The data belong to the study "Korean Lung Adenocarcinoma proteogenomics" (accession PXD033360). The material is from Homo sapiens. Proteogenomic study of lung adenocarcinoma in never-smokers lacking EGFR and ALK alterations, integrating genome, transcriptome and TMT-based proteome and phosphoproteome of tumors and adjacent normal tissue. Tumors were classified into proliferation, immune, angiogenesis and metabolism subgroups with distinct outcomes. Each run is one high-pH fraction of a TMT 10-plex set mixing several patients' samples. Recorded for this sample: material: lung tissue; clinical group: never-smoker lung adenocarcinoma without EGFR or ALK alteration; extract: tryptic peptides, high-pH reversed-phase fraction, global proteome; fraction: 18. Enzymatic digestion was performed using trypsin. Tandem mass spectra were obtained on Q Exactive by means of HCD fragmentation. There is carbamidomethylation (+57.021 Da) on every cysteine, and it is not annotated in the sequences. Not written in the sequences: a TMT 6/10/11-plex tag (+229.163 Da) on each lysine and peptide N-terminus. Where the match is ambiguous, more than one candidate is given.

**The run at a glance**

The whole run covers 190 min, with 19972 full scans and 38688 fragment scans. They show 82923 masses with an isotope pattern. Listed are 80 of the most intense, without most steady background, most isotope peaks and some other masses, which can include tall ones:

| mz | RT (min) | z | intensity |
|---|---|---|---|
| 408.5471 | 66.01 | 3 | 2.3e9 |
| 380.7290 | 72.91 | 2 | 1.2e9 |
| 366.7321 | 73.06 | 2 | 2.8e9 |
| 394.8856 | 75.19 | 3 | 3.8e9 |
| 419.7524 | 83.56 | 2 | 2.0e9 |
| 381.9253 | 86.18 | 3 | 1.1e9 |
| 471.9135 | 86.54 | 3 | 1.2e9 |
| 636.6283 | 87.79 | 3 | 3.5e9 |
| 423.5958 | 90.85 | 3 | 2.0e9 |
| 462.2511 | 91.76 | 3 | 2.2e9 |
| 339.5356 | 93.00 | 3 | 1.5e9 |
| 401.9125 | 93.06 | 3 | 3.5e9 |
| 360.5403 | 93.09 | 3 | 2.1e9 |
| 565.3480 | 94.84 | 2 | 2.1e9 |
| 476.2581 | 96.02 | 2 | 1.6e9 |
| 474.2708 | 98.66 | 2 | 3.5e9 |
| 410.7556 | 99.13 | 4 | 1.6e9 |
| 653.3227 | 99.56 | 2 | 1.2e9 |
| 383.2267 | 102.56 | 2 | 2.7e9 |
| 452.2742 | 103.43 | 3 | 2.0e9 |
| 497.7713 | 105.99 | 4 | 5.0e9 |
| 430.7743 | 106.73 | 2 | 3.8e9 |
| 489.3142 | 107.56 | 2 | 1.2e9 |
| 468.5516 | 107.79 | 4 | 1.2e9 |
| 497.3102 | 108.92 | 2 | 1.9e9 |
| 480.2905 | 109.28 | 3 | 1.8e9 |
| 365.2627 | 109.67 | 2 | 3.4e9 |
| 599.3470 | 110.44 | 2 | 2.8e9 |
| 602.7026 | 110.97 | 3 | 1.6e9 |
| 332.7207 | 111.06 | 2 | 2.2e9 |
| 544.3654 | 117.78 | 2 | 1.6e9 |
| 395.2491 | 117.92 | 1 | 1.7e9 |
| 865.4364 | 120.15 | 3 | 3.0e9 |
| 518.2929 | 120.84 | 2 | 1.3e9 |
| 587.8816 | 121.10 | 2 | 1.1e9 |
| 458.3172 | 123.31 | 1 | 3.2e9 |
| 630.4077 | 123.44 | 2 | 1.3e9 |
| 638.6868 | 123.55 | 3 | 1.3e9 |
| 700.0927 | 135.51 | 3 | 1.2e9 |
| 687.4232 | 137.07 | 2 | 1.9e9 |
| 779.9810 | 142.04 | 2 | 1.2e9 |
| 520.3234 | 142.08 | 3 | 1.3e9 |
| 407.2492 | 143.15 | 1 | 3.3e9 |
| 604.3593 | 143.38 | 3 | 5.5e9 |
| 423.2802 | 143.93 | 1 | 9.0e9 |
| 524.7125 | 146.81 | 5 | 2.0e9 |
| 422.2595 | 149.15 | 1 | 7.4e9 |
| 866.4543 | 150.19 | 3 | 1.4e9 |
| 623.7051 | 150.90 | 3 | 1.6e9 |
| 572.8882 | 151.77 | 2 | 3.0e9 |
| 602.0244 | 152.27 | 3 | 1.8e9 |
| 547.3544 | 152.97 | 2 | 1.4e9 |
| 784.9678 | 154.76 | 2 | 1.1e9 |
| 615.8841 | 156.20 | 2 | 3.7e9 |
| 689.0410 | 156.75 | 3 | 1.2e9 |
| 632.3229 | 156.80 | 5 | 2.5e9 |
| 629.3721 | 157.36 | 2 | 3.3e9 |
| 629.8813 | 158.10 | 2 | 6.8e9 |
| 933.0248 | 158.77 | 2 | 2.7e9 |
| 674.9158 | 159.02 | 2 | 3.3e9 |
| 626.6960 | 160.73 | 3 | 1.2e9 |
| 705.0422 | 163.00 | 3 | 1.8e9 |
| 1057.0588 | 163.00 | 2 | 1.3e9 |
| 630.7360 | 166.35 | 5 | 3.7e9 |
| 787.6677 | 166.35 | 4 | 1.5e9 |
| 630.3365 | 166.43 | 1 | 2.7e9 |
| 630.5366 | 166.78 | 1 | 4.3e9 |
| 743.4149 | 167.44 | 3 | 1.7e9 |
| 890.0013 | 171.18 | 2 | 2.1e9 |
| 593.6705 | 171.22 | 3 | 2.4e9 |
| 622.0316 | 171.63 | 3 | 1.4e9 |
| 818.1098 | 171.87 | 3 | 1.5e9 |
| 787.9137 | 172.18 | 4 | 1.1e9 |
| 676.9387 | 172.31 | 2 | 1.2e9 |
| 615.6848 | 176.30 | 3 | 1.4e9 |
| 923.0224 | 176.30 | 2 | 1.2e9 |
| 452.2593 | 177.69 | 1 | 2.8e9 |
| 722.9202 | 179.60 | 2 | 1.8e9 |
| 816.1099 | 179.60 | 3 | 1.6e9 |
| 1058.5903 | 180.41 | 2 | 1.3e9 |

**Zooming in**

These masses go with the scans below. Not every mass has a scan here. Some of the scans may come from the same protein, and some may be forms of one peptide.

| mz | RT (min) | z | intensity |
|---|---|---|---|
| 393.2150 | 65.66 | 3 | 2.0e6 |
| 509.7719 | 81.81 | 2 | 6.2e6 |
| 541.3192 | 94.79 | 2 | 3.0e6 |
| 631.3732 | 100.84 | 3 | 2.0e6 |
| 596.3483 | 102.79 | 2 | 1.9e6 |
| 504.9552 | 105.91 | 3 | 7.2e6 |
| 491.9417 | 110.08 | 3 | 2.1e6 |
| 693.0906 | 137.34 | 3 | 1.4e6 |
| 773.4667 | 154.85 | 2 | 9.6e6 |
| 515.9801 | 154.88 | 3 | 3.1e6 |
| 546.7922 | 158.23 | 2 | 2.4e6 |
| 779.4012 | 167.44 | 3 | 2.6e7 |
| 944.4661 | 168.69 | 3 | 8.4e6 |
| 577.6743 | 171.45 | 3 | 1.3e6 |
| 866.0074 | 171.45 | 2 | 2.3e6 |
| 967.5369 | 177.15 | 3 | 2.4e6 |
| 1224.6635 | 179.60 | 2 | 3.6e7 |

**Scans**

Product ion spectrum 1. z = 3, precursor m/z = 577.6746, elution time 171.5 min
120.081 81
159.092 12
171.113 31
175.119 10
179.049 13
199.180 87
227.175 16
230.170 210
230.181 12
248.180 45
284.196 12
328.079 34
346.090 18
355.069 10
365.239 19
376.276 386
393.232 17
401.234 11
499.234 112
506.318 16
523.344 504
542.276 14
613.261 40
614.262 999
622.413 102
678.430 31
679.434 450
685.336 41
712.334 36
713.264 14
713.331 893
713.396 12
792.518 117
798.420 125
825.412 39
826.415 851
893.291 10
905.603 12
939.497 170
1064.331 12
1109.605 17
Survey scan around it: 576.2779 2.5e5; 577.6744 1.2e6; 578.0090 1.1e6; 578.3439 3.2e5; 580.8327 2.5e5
Fragment ions:
120.08	immonium F
171.11	internal IG
199.18	internal II-CO
227.18	internal II
230.17	intact tag
284.20	internal IIG
376.28	y(1)+
499.23	b(3)+
506.32	y(2)-NH3+
523.34	y(2)+
614.26	b(4)+
622.41	y(3)+
679.43	y(4)+
685.34	a(5)+
713.33	b(5)+
792.52	y(5)+
798.42	a(6)+
826.42	b(6)+
905.60	y(6)+
939.50	b(7)+
1109.61	b(9)+
Assignment: D(-h2o)GDDVIIIGVFK
ID confidence: 0.45
Other candidates: DGD(-h2o)DVIIIGVFK (0.45)
Same sequence; the site is what is uncertain.
Protein: Protein disulfide-isomerase A4 (PDIA4, P13667)

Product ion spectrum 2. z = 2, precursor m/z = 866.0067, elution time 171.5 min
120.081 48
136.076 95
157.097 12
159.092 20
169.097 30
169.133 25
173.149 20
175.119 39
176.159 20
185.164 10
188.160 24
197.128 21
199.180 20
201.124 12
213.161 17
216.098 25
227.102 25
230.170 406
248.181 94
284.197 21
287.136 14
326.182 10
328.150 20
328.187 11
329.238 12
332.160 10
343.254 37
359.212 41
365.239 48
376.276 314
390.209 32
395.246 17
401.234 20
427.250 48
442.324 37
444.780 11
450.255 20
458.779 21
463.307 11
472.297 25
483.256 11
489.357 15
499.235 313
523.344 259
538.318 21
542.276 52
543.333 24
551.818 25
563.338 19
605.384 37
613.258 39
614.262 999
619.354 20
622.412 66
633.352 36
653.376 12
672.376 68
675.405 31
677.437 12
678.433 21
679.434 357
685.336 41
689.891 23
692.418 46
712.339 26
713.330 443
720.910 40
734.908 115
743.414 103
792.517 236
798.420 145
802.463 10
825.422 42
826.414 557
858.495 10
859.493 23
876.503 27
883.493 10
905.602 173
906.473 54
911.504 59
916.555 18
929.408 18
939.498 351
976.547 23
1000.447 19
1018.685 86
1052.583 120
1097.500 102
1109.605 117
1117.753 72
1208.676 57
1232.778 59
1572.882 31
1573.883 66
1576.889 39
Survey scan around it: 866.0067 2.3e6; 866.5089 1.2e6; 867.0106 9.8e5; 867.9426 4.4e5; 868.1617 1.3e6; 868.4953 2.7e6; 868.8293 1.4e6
Fragment ions:
120.08	immonium F
157.10	internal GV
185.16	internal VI-CO
213.16	internal VI
230.17	intact tag
284.20	internal IIG
328.19	internal DVI
376.28	y(1)+
499.24	b(3)+
523.34	y(2)+
605.38	y(3)-NH3+
614.26	b(4)+
622.41	y(3)+
679.43	y(4)+
685.34	a(5)+
713.33	b(5)+
792.52	y(5)+
798.42	a(6)+
826.41	b(6)+
905.60	y(6)+
911.50	a(7)+
939.50	b(7)+
1018.69	y(7)+
1052.58	b(8)+
1109.61	b(9)+
1117.75	y(8)+
1208.68	b(10)+
1232.78	y(9)+
Assignment: DGD(-h2o)DVIIIGVFK
ID confidence: 0.45
Other candidates: D(-h2o)GDDVIIIGVFK (0.45)
Same sequence; the site is what is uncertain.
Protein: Protein disulfide-isomerase A4 (PDIA4, P13667)

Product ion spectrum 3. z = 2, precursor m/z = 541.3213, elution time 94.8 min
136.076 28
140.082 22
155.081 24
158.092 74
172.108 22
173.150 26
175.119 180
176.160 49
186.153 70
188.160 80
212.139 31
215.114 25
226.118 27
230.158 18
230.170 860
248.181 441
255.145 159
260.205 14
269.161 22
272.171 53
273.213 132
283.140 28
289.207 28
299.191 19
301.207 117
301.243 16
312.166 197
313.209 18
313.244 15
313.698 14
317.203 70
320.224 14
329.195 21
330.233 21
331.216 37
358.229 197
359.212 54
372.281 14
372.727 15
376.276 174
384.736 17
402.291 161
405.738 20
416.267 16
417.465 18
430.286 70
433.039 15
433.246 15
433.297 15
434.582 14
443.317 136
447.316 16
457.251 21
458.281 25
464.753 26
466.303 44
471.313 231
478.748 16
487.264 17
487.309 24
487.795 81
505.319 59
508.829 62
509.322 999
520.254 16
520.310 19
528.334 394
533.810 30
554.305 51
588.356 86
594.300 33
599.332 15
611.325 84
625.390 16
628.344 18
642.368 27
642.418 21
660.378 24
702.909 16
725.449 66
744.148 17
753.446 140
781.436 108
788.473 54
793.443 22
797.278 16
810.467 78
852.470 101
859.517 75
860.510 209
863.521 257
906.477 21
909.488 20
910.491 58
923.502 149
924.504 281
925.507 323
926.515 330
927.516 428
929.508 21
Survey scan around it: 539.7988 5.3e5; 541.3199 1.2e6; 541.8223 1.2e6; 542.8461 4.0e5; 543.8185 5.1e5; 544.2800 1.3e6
Fragment ions:
158.09	y(1)-NH3+
175.12	y(1)+
230.17	intact tag
255.15	y(2)-NH3+
272.17	y(2)+
273.21	a(1)+
283.14	internal GPQ
301.21	b(1)+
312.17	y(3)-NH3+
329.20	y(3)+
330.23	a(2)+
358.23	b(2)+
443.32	a(3)+
457.25	y(4)+
471.31	b(3)+
528.33	b(4)+
554.31	y(5)+
594.30	y(6)-NH3+
611.33	y(6)+
625.39	b(5)+
725.45	a(6)+
753.45	b(6)+
781.44	y(8)+
793.44	b(7)-NH3+
810.47	b(7)+
Assignment: AGLGPQGPR
ID confidence: 0.99
Protein: Neurogenic locus notch homolog protein 3 (NOTCH3, Q9UM47)

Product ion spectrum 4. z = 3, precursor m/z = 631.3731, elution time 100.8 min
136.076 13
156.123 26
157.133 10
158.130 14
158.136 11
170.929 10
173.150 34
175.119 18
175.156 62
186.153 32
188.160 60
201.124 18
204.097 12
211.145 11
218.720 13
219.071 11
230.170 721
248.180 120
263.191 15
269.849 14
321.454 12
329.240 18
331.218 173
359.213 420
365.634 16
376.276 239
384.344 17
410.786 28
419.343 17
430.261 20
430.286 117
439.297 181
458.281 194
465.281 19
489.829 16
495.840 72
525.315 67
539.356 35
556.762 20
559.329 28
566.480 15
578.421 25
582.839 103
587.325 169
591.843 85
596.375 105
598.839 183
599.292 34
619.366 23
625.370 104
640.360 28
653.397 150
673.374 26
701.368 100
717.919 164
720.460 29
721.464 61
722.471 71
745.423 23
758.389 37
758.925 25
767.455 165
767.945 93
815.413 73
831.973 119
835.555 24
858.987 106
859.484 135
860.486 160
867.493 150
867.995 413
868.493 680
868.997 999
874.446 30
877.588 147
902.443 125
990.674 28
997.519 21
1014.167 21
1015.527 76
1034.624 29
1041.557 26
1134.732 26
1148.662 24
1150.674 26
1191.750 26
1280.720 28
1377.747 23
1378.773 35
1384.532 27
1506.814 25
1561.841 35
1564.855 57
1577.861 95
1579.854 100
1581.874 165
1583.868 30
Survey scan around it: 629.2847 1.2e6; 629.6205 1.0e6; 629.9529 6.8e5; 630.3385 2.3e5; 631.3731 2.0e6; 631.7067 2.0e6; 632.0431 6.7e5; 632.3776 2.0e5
Fragment ions:
230.17	intact tag
331.22	a(1)+
359.21	b(1)+
376.28	y(1)+
410.79	y(3)++
430.29	a(2)+
439.30	y(4)++
458.28	b(2)+
495.84	y(5)++
539.36	y(6)++
559.33	a(3)+
587.33	b(3)+
596.38	y(8)++
625.37	parent-H2O+++
653.40	y(9)++
673.37	a(4)+
701.37	b(4)+
717.92	y(10)++
758.39	b(5)+
758.93	b(11)++
767.46	y(11)++
815.41	b(6)+
874.45	a(7)+
877.59	y(4)+
902.44	b(7)+
990.67	y(5)+
997.52	b(8)-H2O+
1015.53	b(8)+
1134.73	y(7)+
1191.75	y(8)+
Assignment: EVENGGSLGSKK
ID confidence: 0.99
Protein: Pyruvate kinase PKM (PKM, P14618)

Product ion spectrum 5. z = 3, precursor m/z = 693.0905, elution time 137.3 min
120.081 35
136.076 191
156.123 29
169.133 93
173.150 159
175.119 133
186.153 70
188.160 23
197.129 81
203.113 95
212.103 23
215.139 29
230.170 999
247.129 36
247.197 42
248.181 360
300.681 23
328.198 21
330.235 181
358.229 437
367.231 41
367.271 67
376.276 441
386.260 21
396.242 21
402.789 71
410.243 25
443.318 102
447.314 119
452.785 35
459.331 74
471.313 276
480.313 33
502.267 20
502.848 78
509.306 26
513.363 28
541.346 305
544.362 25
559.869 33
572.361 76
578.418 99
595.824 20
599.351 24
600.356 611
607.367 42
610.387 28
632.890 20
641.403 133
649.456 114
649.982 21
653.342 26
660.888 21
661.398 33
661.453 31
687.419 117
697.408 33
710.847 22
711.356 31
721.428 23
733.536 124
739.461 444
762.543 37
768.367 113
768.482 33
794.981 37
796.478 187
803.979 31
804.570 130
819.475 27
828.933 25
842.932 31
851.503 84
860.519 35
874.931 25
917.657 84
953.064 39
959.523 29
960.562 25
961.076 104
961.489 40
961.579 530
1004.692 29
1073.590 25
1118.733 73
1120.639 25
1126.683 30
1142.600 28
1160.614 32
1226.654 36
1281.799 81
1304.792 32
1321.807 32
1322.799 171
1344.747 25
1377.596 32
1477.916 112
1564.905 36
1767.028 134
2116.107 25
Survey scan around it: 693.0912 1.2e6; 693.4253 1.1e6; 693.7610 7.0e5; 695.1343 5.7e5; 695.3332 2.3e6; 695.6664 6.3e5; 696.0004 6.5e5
Fragment ions:
136.08	immonium Y
169.13	internal PV-CO
197.13	internal PV
230.17	intact tag
330.24	a(1)+
358.23	b(1)+
367.27	y(2)++
376.28	y(1)+
402.79	y(3)++
443.32	a(2)+
459.33	y(4)++
471.31	b(2)+
502.85	y(5)++
559.87	y(6)++
572.36	a(3)+
600.36	b(3)+
632.89	y(7)-NH3++
641.40	y(7)++
687.42	parent-NH3+++
697.41	b(4)+
733.54	y(2)+
739.46	y(9)++
768.48	a(5)+
794.98	y(10)-H2O++
796.48	b(5)+
803.98	y(10)++
804.57	y(3)+
851.50	b(11)++
860.52	y(11)++
917.66	y(4)+
1004.69	y(5)+
1073.59	b(7)+
1118.73	y(6)+
1142.60	b(8)-H2O+
1160.61	b(8)+
1281.80	y(7)+
1344.75	b(10)+
1477.92	y(9)+
Assignment: QLEPVYNSLAKK
ID confidence: 0.99
Protein: Protein disulfide-isomerase A4 (PDIA4, P13667)

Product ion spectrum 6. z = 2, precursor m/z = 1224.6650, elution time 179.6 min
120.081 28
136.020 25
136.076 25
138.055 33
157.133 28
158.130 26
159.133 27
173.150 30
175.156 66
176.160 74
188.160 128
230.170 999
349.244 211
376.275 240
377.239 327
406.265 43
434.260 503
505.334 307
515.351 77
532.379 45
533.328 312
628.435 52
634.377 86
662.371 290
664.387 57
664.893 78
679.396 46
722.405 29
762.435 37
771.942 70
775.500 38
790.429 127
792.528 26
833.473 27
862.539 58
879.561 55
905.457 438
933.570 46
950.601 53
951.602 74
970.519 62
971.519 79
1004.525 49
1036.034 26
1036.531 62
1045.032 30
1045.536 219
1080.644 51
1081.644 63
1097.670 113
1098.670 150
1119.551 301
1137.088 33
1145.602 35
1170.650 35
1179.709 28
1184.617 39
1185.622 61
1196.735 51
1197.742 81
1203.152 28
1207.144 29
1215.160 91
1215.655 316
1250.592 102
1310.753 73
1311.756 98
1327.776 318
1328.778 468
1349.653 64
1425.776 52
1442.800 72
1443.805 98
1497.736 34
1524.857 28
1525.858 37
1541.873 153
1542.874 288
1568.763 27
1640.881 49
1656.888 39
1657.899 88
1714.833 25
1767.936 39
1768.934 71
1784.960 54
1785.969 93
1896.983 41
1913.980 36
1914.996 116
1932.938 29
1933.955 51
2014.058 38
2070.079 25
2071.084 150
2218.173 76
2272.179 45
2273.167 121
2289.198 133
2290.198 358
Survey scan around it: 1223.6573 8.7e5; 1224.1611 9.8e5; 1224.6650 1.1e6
Fragment ions:
120.08	immonium F
230.17	intact tag
349.24	a(1)+
376.28	y(1)+
377.24	b(1)+
406.27	a(2)+
434.26	b(2)+
505.33	a(3)+
515.35	y(2)-NH3+
532.38	y(2)+
533.33	b(3)+
628.44	y(3)-NH3+
634.38	a(4)+
662.37	b(4)+
664.39	y(9)++
664.89	y(9)++ 13C
762.44	y(11)-H2O++
775.50	y(4)-NH3+
790.43	b(5)+
792.53	y(4)+
862.54	y(5)-NH3+
879.56	y(5)+
905.46	b(6)+
933.57	y(6)-NH3+
950.60	y(6)+
951.60	y(6)+ 13C
1004.53	b(7)+
1036.03	b(16)++
1036.53	b(16)++ 13C
1080.64	y(7)-NH3+
1081.64	y(7)-NH3+ 13C
1097.67	y(7)+
1098.67	y(7)+ 13C
1119.55	b(8)+
1179.71	y(8)-NH3+
1196.74	y(8)+
1197.74	y(8)+ 13C
1215.16	parent-NH3++
1215.66	parent-NH3++ 13C
1250.59	b(9)+
1310.75	y(9)-NH3+
1311.76	y(9)-NH3+ 13C
1327.78	y(9)+
1328.78	y(9)+ 13C
1349.65	b(10)+
1425.78	y(10)-NH3+
1442.80	y(10)+
1443.81	y(10)+ 13C
1524.86	y(11)-NH3+
1525.86	y(11)-NH3+ 13C
1541.87	y(11)+
1542.87	y(11)+ 13C
1656.89	y(12)+
1657.90	y(12)+ 13C
1767.94	y(13)-NH3+
1768.93	y(13)-NH3+ 13C
1784.96	y(13)+
1785.97	y(13)+ 13C
1896.98	y(14)-NH3+
2070.08	y(16)+
2071.08	y(16)+ 13C
Assignment: FGVEQDVDMVFASFIRK isolated at M+2
ID confidence: 0.99
Protein: Pyruvate kinase PKM (PKM, P14618)

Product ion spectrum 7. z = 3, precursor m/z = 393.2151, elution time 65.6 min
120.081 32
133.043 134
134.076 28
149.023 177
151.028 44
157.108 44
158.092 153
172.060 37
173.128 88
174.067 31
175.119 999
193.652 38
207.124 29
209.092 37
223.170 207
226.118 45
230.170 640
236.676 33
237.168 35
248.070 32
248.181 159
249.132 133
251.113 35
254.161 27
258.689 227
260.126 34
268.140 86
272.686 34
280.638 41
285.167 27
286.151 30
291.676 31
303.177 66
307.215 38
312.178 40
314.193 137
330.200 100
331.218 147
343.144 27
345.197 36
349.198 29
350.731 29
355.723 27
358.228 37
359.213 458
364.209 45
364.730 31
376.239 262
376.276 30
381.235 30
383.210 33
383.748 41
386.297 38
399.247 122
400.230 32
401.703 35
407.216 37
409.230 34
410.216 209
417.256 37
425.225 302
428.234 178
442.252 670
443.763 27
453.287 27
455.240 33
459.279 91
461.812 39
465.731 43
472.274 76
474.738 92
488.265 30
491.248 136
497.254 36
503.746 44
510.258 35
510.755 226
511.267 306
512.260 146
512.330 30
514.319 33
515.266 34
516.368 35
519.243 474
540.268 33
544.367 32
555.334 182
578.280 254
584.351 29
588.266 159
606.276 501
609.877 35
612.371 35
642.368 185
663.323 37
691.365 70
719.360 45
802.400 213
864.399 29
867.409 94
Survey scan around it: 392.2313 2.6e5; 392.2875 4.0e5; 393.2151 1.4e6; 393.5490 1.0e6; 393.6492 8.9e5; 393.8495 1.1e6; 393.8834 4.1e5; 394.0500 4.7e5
Fragment ions:
133.04	immonium C(cam)
157.11	y(1)-H2O+
158.09	y(1)-NH3+
175.12	y(1)+
230.17	intact tag
248.07	internal CS
285.17	internal QR
314.19	y(2)-NH3+
330.20	y(5)++
331.22	y(2)+
359.21	b(1)+
401.70	y(6)-NH3++
410.22	y(6)++
442.25	y(3)-NH3+
459.28	y(3)+
491.25	a(2)+
519.24	b(2)+
555.33	y(4)-NH3+
578.28	a(3)+
588.27	b(3)-H2O+
606.28	b(3)+
642.37	y(5)-NH3+
691.37	a(4)+
719.36	b(4)+
802.40	y(6)-NH3+
Assignment: ECSIQRR
ID confidence: 0.99
Protein: Propionyl-CoA carboxylase alpha chain, mitochondrial (PCCA, P05165)

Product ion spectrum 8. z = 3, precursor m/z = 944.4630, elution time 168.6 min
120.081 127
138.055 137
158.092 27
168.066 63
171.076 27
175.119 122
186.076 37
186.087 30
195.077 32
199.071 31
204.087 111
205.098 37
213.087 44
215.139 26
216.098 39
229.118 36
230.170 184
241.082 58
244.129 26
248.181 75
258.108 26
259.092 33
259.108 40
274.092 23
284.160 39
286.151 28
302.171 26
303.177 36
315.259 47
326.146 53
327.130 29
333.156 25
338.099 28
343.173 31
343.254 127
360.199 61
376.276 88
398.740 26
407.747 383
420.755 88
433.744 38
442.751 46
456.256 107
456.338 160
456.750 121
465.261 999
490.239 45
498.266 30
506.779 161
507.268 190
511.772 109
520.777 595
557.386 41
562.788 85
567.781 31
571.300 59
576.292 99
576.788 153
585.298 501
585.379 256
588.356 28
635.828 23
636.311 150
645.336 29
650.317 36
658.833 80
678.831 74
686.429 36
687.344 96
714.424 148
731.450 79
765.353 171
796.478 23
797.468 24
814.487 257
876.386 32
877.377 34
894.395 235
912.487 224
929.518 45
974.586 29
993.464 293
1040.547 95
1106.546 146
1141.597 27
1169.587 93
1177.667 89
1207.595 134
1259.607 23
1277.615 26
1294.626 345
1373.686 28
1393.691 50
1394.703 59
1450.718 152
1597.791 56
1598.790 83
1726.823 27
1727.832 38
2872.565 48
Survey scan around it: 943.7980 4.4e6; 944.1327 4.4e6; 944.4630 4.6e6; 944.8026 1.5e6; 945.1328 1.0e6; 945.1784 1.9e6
Fragment ions:
120.08	immonium F
158.09	y(1)-NH3+
175.12	y(1)+
230.17	intact tag
244.13	internal GVS
284.16	internal STL-H2O
286.15	y(2)-NH3+
302.17	internal STL
303.18	y(2)+
315.26	a(1)+
333.16	internal FGQ
343.17	y(3)-NH3+
343.25	b(1)+
360.20	y(3)+
456.34	b(2)+
490.24	y(4)-NH3+
507.27	y(4)+
557.39	a(3)+
585.38	b(3)+
636.31	y(5)+
686.43	a(4)+
714.42	b(4)+
765.35	y(6)+
876.39	y(7)-H2O+
894.40	y(7)+
912.49	b(6)-CH4SO+
993.46	y(8)+
1040.55	b(7)-CH4SO+
1106.55	y(9)+
1169.59	b(8)-CH4SO+
1207.60	y(10)+
1294.63	y(11)+
1373.69	b(10)-CH4SO+
1393.69	y(12)+
1394.70	y(12)+ 13C
1450.72	y(13)+
1597.79	y(14)+
1598.79	y(14)+ 13C
1726.82	y(15)+
1727.83	y(15)+ 13C
Assignment: LLEEM(ox)DQEFGVSTLVEEEFGQR isolated at M+1
ID confidence: 0.99
Protein: U4/U6.U5 tri-snRNP-associated protein 1 (SART1, O43290)

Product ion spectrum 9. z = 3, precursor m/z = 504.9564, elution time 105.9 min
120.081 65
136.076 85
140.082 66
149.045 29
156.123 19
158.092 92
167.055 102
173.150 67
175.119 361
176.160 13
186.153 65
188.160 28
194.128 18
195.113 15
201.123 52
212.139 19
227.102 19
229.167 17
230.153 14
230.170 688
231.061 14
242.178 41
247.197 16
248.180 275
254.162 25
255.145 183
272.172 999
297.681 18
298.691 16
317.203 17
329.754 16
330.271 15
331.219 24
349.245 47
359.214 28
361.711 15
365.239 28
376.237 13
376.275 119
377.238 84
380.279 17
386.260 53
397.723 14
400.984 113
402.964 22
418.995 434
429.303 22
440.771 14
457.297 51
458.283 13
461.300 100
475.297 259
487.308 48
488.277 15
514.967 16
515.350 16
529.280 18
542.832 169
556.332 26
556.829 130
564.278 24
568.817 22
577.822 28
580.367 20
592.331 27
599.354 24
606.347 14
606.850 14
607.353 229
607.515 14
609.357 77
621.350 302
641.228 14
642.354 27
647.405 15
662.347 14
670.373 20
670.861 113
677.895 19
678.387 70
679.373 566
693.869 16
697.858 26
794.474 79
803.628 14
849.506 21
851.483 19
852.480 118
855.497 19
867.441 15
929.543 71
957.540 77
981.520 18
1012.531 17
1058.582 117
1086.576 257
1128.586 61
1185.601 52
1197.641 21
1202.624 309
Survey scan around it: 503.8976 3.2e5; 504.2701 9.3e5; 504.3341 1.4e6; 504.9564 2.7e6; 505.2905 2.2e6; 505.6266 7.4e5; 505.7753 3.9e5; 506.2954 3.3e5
Fragment ions:
120.08	immonium F
136.08	immonium Y
158.09	y(1)-NH3+
175.12	y(1)+
230.17	intact tag
254.16	y(2)-H2O+
255.15	y(2)-NH3+
272.17	y(2)+
349.25	a(1)+
377.24	b(1)+
475.30	b(4)++
556.83	b(5)++
564.28	y(4)+
568.82	y(7)++
592.33	b(3)+
621.35	b(6)++
Assignment: FQSKYEPR
ID confidence: 0.98
Protein: Protein disulfide-isomerase A4 (PDIA4, P13667)

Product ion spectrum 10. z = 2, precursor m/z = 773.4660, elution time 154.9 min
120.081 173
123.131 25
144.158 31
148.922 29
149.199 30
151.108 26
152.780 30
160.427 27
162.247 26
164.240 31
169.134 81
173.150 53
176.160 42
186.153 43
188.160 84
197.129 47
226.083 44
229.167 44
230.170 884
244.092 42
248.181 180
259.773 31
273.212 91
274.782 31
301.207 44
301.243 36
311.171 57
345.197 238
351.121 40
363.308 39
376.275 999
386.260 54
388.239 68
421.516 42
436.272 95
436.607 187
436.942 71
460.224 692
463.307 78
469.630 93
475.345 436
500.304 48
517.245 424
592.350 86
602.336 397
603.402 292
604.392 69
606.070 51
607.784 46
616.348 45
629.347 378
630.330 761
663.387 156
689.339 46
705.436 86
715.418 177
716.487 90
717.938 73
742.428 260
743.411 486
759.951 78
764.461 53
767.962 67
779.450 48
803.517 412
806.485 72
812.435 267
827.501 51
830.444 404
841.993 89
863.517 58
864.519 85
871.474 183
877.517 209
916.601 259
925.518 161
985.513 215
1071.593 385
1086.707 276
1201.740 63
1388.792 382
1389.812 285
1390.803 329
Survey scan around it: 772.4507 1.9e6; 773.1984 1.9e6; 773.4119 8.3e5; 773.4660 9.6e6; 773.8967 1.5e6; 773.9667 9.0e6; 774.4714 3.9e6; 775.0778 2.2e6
Fragment ions:
230.17	intact tag
345.20	b(1)+
376.28	y(1)+
460.22	b(2)+
475.35	y(2)+
517.25	b(3)+
602.34	a(4)+
603.40	y(3)+
630.33	b(4)+
715.42	a(5)+
716.49	y(4)+
743.41	b(5)+
764.46	parent-H2O++
803.52	y(5)+
812.44	b(6)-H2O+
830.44	b(6)+
916.60	y(6)+
925.52	b(7)-H2O+
1071.59	b(8)+
1086.71	y(8)+
1201.74	y(9)+
Assignment: DDGLISLQVK
ID confidence: 0.99
Protein: Pyruvate kinase PKM (PKM, P14618)

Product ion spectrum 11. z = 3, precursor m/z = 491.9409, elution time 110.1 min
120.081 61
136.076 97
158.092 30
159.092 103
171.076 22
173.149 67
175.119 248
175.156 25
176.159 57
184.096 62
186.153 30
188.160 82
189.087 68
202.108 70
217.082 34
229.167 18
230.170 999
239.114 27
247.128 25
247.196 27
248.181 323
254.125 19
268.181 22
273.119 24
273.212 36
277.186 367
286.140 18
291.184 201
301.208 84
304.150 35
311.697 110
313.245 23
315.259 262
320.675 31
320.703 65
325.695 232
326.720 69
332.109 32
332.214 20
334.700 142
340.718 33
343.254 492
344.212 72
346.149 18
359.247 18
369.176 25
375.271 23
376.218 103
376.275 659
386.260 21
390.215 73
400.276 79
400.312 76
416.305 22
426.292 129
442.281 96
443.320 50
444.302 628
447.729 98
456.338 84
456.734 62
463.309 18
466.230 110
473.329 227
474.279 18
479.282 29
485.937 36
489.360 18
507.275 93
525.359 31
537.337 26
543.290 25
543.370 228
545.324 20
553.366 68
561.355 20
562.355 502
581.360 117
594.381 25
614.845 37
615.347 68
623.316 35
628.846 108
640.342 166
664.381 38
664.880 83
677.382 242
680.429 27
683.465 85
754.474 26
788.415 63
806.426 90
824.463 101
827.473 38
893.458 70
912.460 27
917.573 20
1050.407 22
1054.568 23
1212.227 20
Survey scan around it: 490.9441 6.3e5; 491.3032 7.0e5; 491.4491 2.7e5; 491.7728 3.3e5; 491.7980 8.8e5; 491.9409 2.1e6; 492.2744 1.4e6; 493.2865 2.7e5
Fragment ions:
159.09	immonium W
189.09	internal SE-CO
217.08	internal SE
230.17	intact tag
239.11	internal TH
291.18	b(3)++
315.26	a(1)+
325.70	b(4)-H2O++
332.11	internal SED
334.70	b(4)++
343.25	b(1)+
359.25	y(1)-NH3+
376.28	y(1)+
390.22	b(5)-H2O++
416.31	a(2)+
426.29	b(2)-H2O+
444.30	b(2)+
447.73	b(6)-H2O++
456.73	b(6)++
485.94	parent-H2O+++
545.32	y(2)-NH3+
553.37	a(3)+
562.36	y(2)+
581.36	b(3)+
677.38	y(3)+
788.42	y(4)-H2O+
806.43	y(4)+
893.46	y(5)+
912.46	b(6)+
Assignment: ITHSEDWK
ID confidence: 0.99
Protein: Vascular endothelial growth factor D (VEGFD, O43915)

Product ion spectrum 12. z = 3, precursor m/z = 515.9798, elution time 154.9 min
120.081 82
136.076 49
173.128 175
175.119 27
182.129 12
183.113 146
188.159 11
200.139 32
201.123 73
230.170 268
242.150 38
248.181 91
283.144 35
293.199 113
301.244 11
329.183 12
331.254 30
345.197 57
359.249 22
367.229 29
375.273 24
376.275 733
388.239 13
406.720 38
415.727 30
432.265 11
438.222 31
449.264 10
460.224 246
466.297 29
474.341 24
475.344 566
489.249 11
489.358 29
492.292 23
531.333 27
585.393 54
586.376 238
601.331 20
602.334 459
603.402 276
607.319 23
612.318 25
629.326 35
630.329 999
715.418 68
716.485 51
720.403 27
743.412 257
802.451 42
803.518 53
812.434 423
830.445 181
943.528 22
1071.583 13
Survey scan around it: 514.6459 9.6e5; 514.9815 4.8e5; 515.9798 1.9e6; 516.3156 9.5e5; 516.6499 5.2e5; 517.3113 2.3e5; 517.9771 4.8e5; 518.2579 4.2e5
Same neutral mass as scan 10, in a different charge state and at about the same time. Recurring here: that scan's b(5)+, b(6)+, b(8)+, y(1)+, y(2)+, y(3)+, y(4)+ and y(5)+.
Fragment ions:
173.13	internal IS-CO
183.11	internal IS-H2O
201.12	internal IS
230.17	intact tag
242.15	internal LQ
329.18	internal SLQ
345.20	b(1)+
359.25	y(1)-NH3+
376.28	y(1)+
460.22	b(2)+
475.34	y(2)+
489.25	a(3)+
585.39	y(3)-H2O+
586.38	y(3)-NH3+
602.33	a(4)+
603.40	y(3)+
612.32	b(4)-H2O+
630.33	b(4)+
715.42	a(5)+
716.49	y(4)+
743.41	b(5)+
802.45	a(6)+
803.52	y(5)+
812.43	b(6)-H2O+
830.45	b(6)+
943.53	b(7)+
1071.58	b(8)+
Assignment: DDGLISLQVK
ID confidence: 0.99
Protein: Pyruvate kinase PKM (PKM, P14618)

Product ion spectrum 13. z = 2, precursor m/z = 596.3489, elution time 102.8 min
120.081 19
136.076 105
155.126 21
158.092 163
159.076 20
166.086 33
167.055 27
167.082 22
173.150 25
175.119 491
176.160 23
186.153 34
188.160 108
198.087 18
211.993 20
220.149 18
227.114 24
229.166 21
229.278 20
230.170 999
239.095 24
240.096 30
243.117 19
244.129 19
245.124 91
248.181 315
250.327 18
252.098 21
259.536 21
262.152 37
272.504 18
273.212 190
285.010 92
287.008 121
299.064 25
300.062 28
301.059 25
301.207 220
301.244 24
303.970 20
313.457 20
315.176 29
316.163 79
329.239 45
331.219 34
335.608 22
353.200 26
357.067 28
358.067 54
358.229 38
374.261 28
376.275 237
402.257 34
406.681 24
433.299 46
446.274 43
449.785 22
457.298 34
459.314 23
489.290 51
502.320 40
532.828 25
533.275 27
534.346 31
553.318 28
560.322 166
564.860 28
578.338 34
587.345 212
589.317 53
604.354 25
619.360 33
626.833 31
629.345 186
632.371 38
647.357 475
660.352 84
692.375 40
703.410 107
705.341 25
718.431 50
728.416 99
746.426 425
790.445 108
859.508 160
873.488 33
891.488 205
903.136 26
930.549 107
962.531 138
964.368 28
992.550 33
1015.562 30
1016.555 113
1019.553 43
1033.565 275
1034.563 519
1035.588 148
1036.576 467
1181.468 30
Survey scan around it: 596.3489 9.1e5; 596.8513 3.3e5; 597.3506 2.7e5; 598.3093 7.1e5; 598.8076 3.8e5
Fragment ions:
158.09	y(1)-NH3+
159.08	internal SA
175.12	y(1)+
230.17	intact tag
245.12	y(2)-NH3+
262.15	y(2)+
273.21	a(1)+
301.21	b(1)+
315.18	y(3)-H2O+
316.16	y(3)-NH3+
374.26	a(2)+
402.26	b(2)+
446.27	y(4)+
489.29	b(3)+
560.32	b(4)+
587.35	parent-H2O++
619.36	a(5)+
629.35	b(5)-H2O+
632.37	y(6)+
647.36	b(5)+
703.41	y(7)+
718.43	a(6)+
728.42	b(6)-H2O+
746.43	b(6)+
790.45	y(8)+
859.51	b(7)+
873.49	y(9)-H2O+
891.49	y(9)+
930.55	b(8)+
Assignment: ATSASVLASR
ID confidence: 0.99
Protein: Protein disulfide-isomerase A4 (PDIA4, P13667)

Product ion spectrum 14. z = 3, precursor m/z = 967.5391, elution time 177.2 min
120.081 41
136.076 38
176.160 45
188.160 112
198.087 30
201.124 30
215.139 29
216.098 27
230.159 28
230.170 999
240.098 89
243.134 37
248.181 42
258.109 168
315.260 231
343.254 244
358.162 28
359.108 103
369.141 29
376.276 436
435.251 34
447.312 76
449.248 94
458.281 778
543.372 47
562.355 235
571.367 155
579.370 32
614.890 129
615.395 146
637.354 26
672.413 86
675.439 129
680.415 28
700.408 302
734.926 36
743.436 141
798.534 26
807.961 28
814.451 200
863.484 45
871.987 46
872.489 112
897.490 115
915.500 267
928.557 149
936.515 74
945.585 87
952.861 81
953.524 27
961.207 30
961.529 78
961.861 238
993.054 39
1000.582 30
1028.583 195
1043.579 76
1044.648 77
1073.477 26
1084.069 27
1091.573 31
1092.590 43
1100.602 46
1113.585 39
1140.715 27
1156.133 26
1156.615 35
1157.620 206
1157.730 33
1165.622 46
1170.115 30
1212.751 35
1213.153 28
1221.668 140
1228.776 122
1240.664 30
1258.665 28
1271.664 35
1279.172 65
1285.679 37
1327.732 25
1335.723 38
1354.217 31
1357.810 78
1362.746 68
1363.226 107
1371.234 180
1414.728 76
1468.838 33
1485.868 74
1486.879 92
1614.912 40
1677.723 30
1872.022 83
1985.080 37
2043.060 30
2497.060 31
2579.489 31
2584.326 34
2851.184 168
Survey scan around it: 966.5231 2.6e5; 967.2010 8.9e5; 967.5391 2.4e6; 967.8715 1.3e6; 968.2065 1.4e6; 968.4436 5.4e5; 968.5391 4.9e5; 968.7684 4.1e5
Fragment ions:
198.09	internal NT-H2O
215.14	internal TL
216.10	internal NT
230.17	intact tag
240.10	internal EQ-H2O
243.13	internal LE
258.11	internal EQ
315.26	a(1)+
343.25	b(1)+
358.16	internal DLE
376.28	y(1)+
458.28	b(2)+
543.37	a(3)+
562.36	y(2)+
571.37	b(3)+
579.37	y(7)++
614.89	y(8)++
615.40	y(8)++ 13C
672.41	a(4)+
675.44	y(3)+
700.41	b(4)+
734.93	y(10)-NH3++
743.44	y(10)++
807.96	y(11)++
814.45	b(5)+
863.48	y(12)-NH3++
871.99	y(12)++
872.49	y(12)++ 13C
897.49	b(6)-H2O+
915.50	b(6)+
928.56	y(5)-NH3+
936.52	y(13)++
945.59	y(5)+
961.21	parent-H2O+++
961.53	parent-NH3+++
961.86	parent-NH3+++ 13C
993.05	y(14)++
1000.58	a(7)+
1028.58	b(7)+
1043.58	y(15)++
1044.65	y(6)+
1100.60	y(16)++
1140.72	y(7)-NH3+
1156.62	y(17)-NH3++
1157.62	b(8)+
1157.73	y(7)+
1213.15	y(18)-NH3++
1221.67	y(18)++
1228.78	y(8)+
1279.17	y(19)++
1285.68	b(9)+
1357.81	y(9)+
1414.73	b(10)+
1468.84	y(10)-NH3+
1485.87	y(10)+
1486.88	y(10)+ 13C
1614.91	y(11)+
1872.02	y(13)+
1985.08	y(14)+
Assignment: IDLENTLEQEQEALVNRLWK isolated at M+1
ID confidence: 0.99
Protein: Coiled-coil domain-containing protein 6 (CCDC6, Q16204)

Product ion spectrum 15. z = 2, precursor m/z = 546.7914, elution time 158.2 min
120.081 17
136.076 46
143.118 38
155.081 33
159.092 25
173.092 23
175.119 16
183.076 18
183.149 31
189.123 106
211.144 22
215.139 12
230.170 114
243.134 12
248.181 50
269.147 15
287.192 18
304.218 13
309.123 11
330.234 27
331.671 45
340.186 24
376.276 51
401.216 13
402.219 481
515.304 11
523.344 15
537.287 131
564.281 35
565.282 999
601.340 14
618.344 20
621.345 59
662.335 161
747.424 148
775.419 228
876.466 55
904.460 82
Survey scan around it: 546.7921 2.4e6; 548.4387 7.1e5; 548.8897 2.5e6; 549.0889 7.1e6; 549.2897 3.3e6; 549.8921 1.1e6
Fragment ions:
136.08	immonium Y
183.15	internal PL-CO
189.12	y(2)+
211.14	internal PL
215.14	internal LE-CO
230.17	intact tag
243.13	internal LE
287.19	b(1)+
340.19	internal PLE
402.22	b(2)+
537.29	a(3)+
565.28	b(3)+
662.34	b(4)+
747.42	a(5)+
775.42	b(5)+
876.47	a(6)+
904.46	b(6)+
Assignment: GDYPLEAV
ID confidence: 0.99
Protein: Pyruvate kinase PKM (PKM, P14618)

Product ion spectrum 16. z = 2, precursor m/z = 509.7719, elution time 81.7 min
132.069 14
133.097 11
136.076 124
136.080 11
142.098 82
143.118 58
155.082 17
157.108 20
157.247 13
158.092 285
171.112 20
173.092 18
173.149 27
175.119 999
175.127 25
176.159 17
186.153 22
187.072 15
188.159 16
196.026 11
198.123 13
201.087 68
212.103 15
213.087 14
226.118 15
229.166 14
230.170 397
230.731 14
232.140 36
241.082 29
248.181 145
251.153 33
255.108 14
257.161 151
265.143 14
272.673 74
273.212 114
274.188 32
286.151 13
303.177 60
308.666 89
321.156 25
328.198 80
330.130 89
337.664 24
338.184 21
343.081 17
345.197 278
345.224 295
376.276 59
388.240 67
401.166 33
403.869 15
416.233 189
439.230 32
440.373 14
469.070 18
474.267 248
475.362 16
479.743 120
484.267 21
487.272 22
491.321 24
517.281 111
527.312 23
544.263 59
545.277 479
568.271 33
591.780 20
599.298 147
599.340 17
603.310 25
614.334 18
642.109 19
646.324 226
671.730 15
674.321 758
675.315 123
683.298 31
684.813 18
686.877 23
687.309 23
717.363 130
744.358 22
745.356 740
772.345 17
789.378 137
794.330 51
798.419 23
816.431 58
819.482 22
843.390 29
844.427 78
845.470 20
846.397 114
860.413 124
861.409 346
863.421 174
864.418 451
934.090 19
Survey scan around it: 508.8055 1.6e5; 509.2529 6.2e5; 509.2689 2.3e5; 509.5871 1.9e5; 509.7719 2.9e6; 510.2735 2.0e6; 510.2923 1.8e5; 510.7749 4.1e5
Fragment ions:
143.12	internal AV-CO
157.11	y(1)-H2O+
158.09	y(1)-NH3+
171.11	internal AV
173.09	internal AE-CO
175.12	y(1)+
201.09	internal AE
230.17	intact tag
257.16	y(2)-NH3+
274.19	y(2)+
328.20	y(3)-NH3+
330.13	internal AEE
345.20	b(1)+
345.22	y(3)+
388.24	a(2)+
401.17	internal AEEA
416.23	b(2)+
474.27	y(4)+
517.28	a(3)+
545.28	b(3)+
603.31	y(5)+
646.32	a(4)+
674.32	b(4)+
717.36	a(5)+
745.36	b(5)+
816.43	a(6)+
844.43	b(6)+
Assignment: DAEEAVR
ID confidence: 0.99
Protein: Propionyl-CoA carboxylase alpha chain, mitochondrial (PCCA, P05165)

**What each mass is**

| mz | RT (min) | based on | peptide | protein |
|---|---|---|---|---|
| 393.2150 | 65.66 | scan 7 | ECSIQRR | PCCA |
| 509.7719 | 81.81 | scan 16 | DAEEAVR | PCCA |
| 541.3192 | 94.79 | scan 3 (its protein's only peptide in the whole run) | AGLGPQGPR | NOTCH3 (rests on one peptide) |
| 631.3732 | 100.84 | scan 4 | EVENGGSLGSKK | PKM |
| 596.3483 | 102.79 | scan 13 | ATSASVLASR | PDIA4 |
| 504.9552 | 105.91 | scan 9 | FQSKYEPR | PDIA4 |
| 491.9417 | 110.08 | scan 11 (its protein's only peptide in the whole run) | ITHSEDWK | VEGFD (rests on one peptide) |
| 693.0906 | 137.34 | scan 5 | QLEPVYNSLAKK | PDIA4 |
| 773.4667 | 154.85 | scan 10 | DDGLISLQVK | PKM |
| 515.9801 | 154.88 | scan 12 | DDGLISLQVK | PKM |
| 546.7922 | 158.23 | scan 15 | GDYPLEAV | PKM |
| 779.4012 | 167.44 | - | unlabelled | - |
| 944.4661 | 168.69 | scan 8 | LLEEM(ox)DQEFGVSTLVEEEFGQR isolated at M+1 | SART1 |
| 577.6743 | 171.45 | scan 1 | D(-h2o)GDDVIIIGVFK (site uncertain) | PDIA4 |
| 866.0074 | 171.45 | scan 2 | DGD(-h2o)DVIIIGVFK (site uncertain) | PDIA4 |
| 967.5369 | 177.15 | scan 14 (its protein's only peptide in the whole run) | IDLENTLEQEQEALVNRLWK isolated at M+1 | CCDC6 (rests on one peptide) |
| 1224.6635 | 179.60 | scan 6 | FGVEQDVDMVFASFIRK isolated at M+2 | PKM |

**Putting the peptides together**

- Scans 1, 2, 5, 9 and 13: 4 peptides of Protein disulfide-isomerase A4 (PDIA4, P13667). These scans cover residues 122-131, 302-313, 363-370 and 560-571 of its 645 residues.
- Scans 4, 6, 10, 12 and 15: 4 peptides of Pyruvate kinase PKM (PKM, P14618). These scans cover residues 177-186, 196-207, 231-247 and 368-375 of its 531 residues.
- Scans 7 and 16: 2 peptides of Propionyl-CoA carboxylase alpha chain, mitochondrial (PCCA, P05165). These scans cover residues 201-207 and 289-295 of its 728 residues.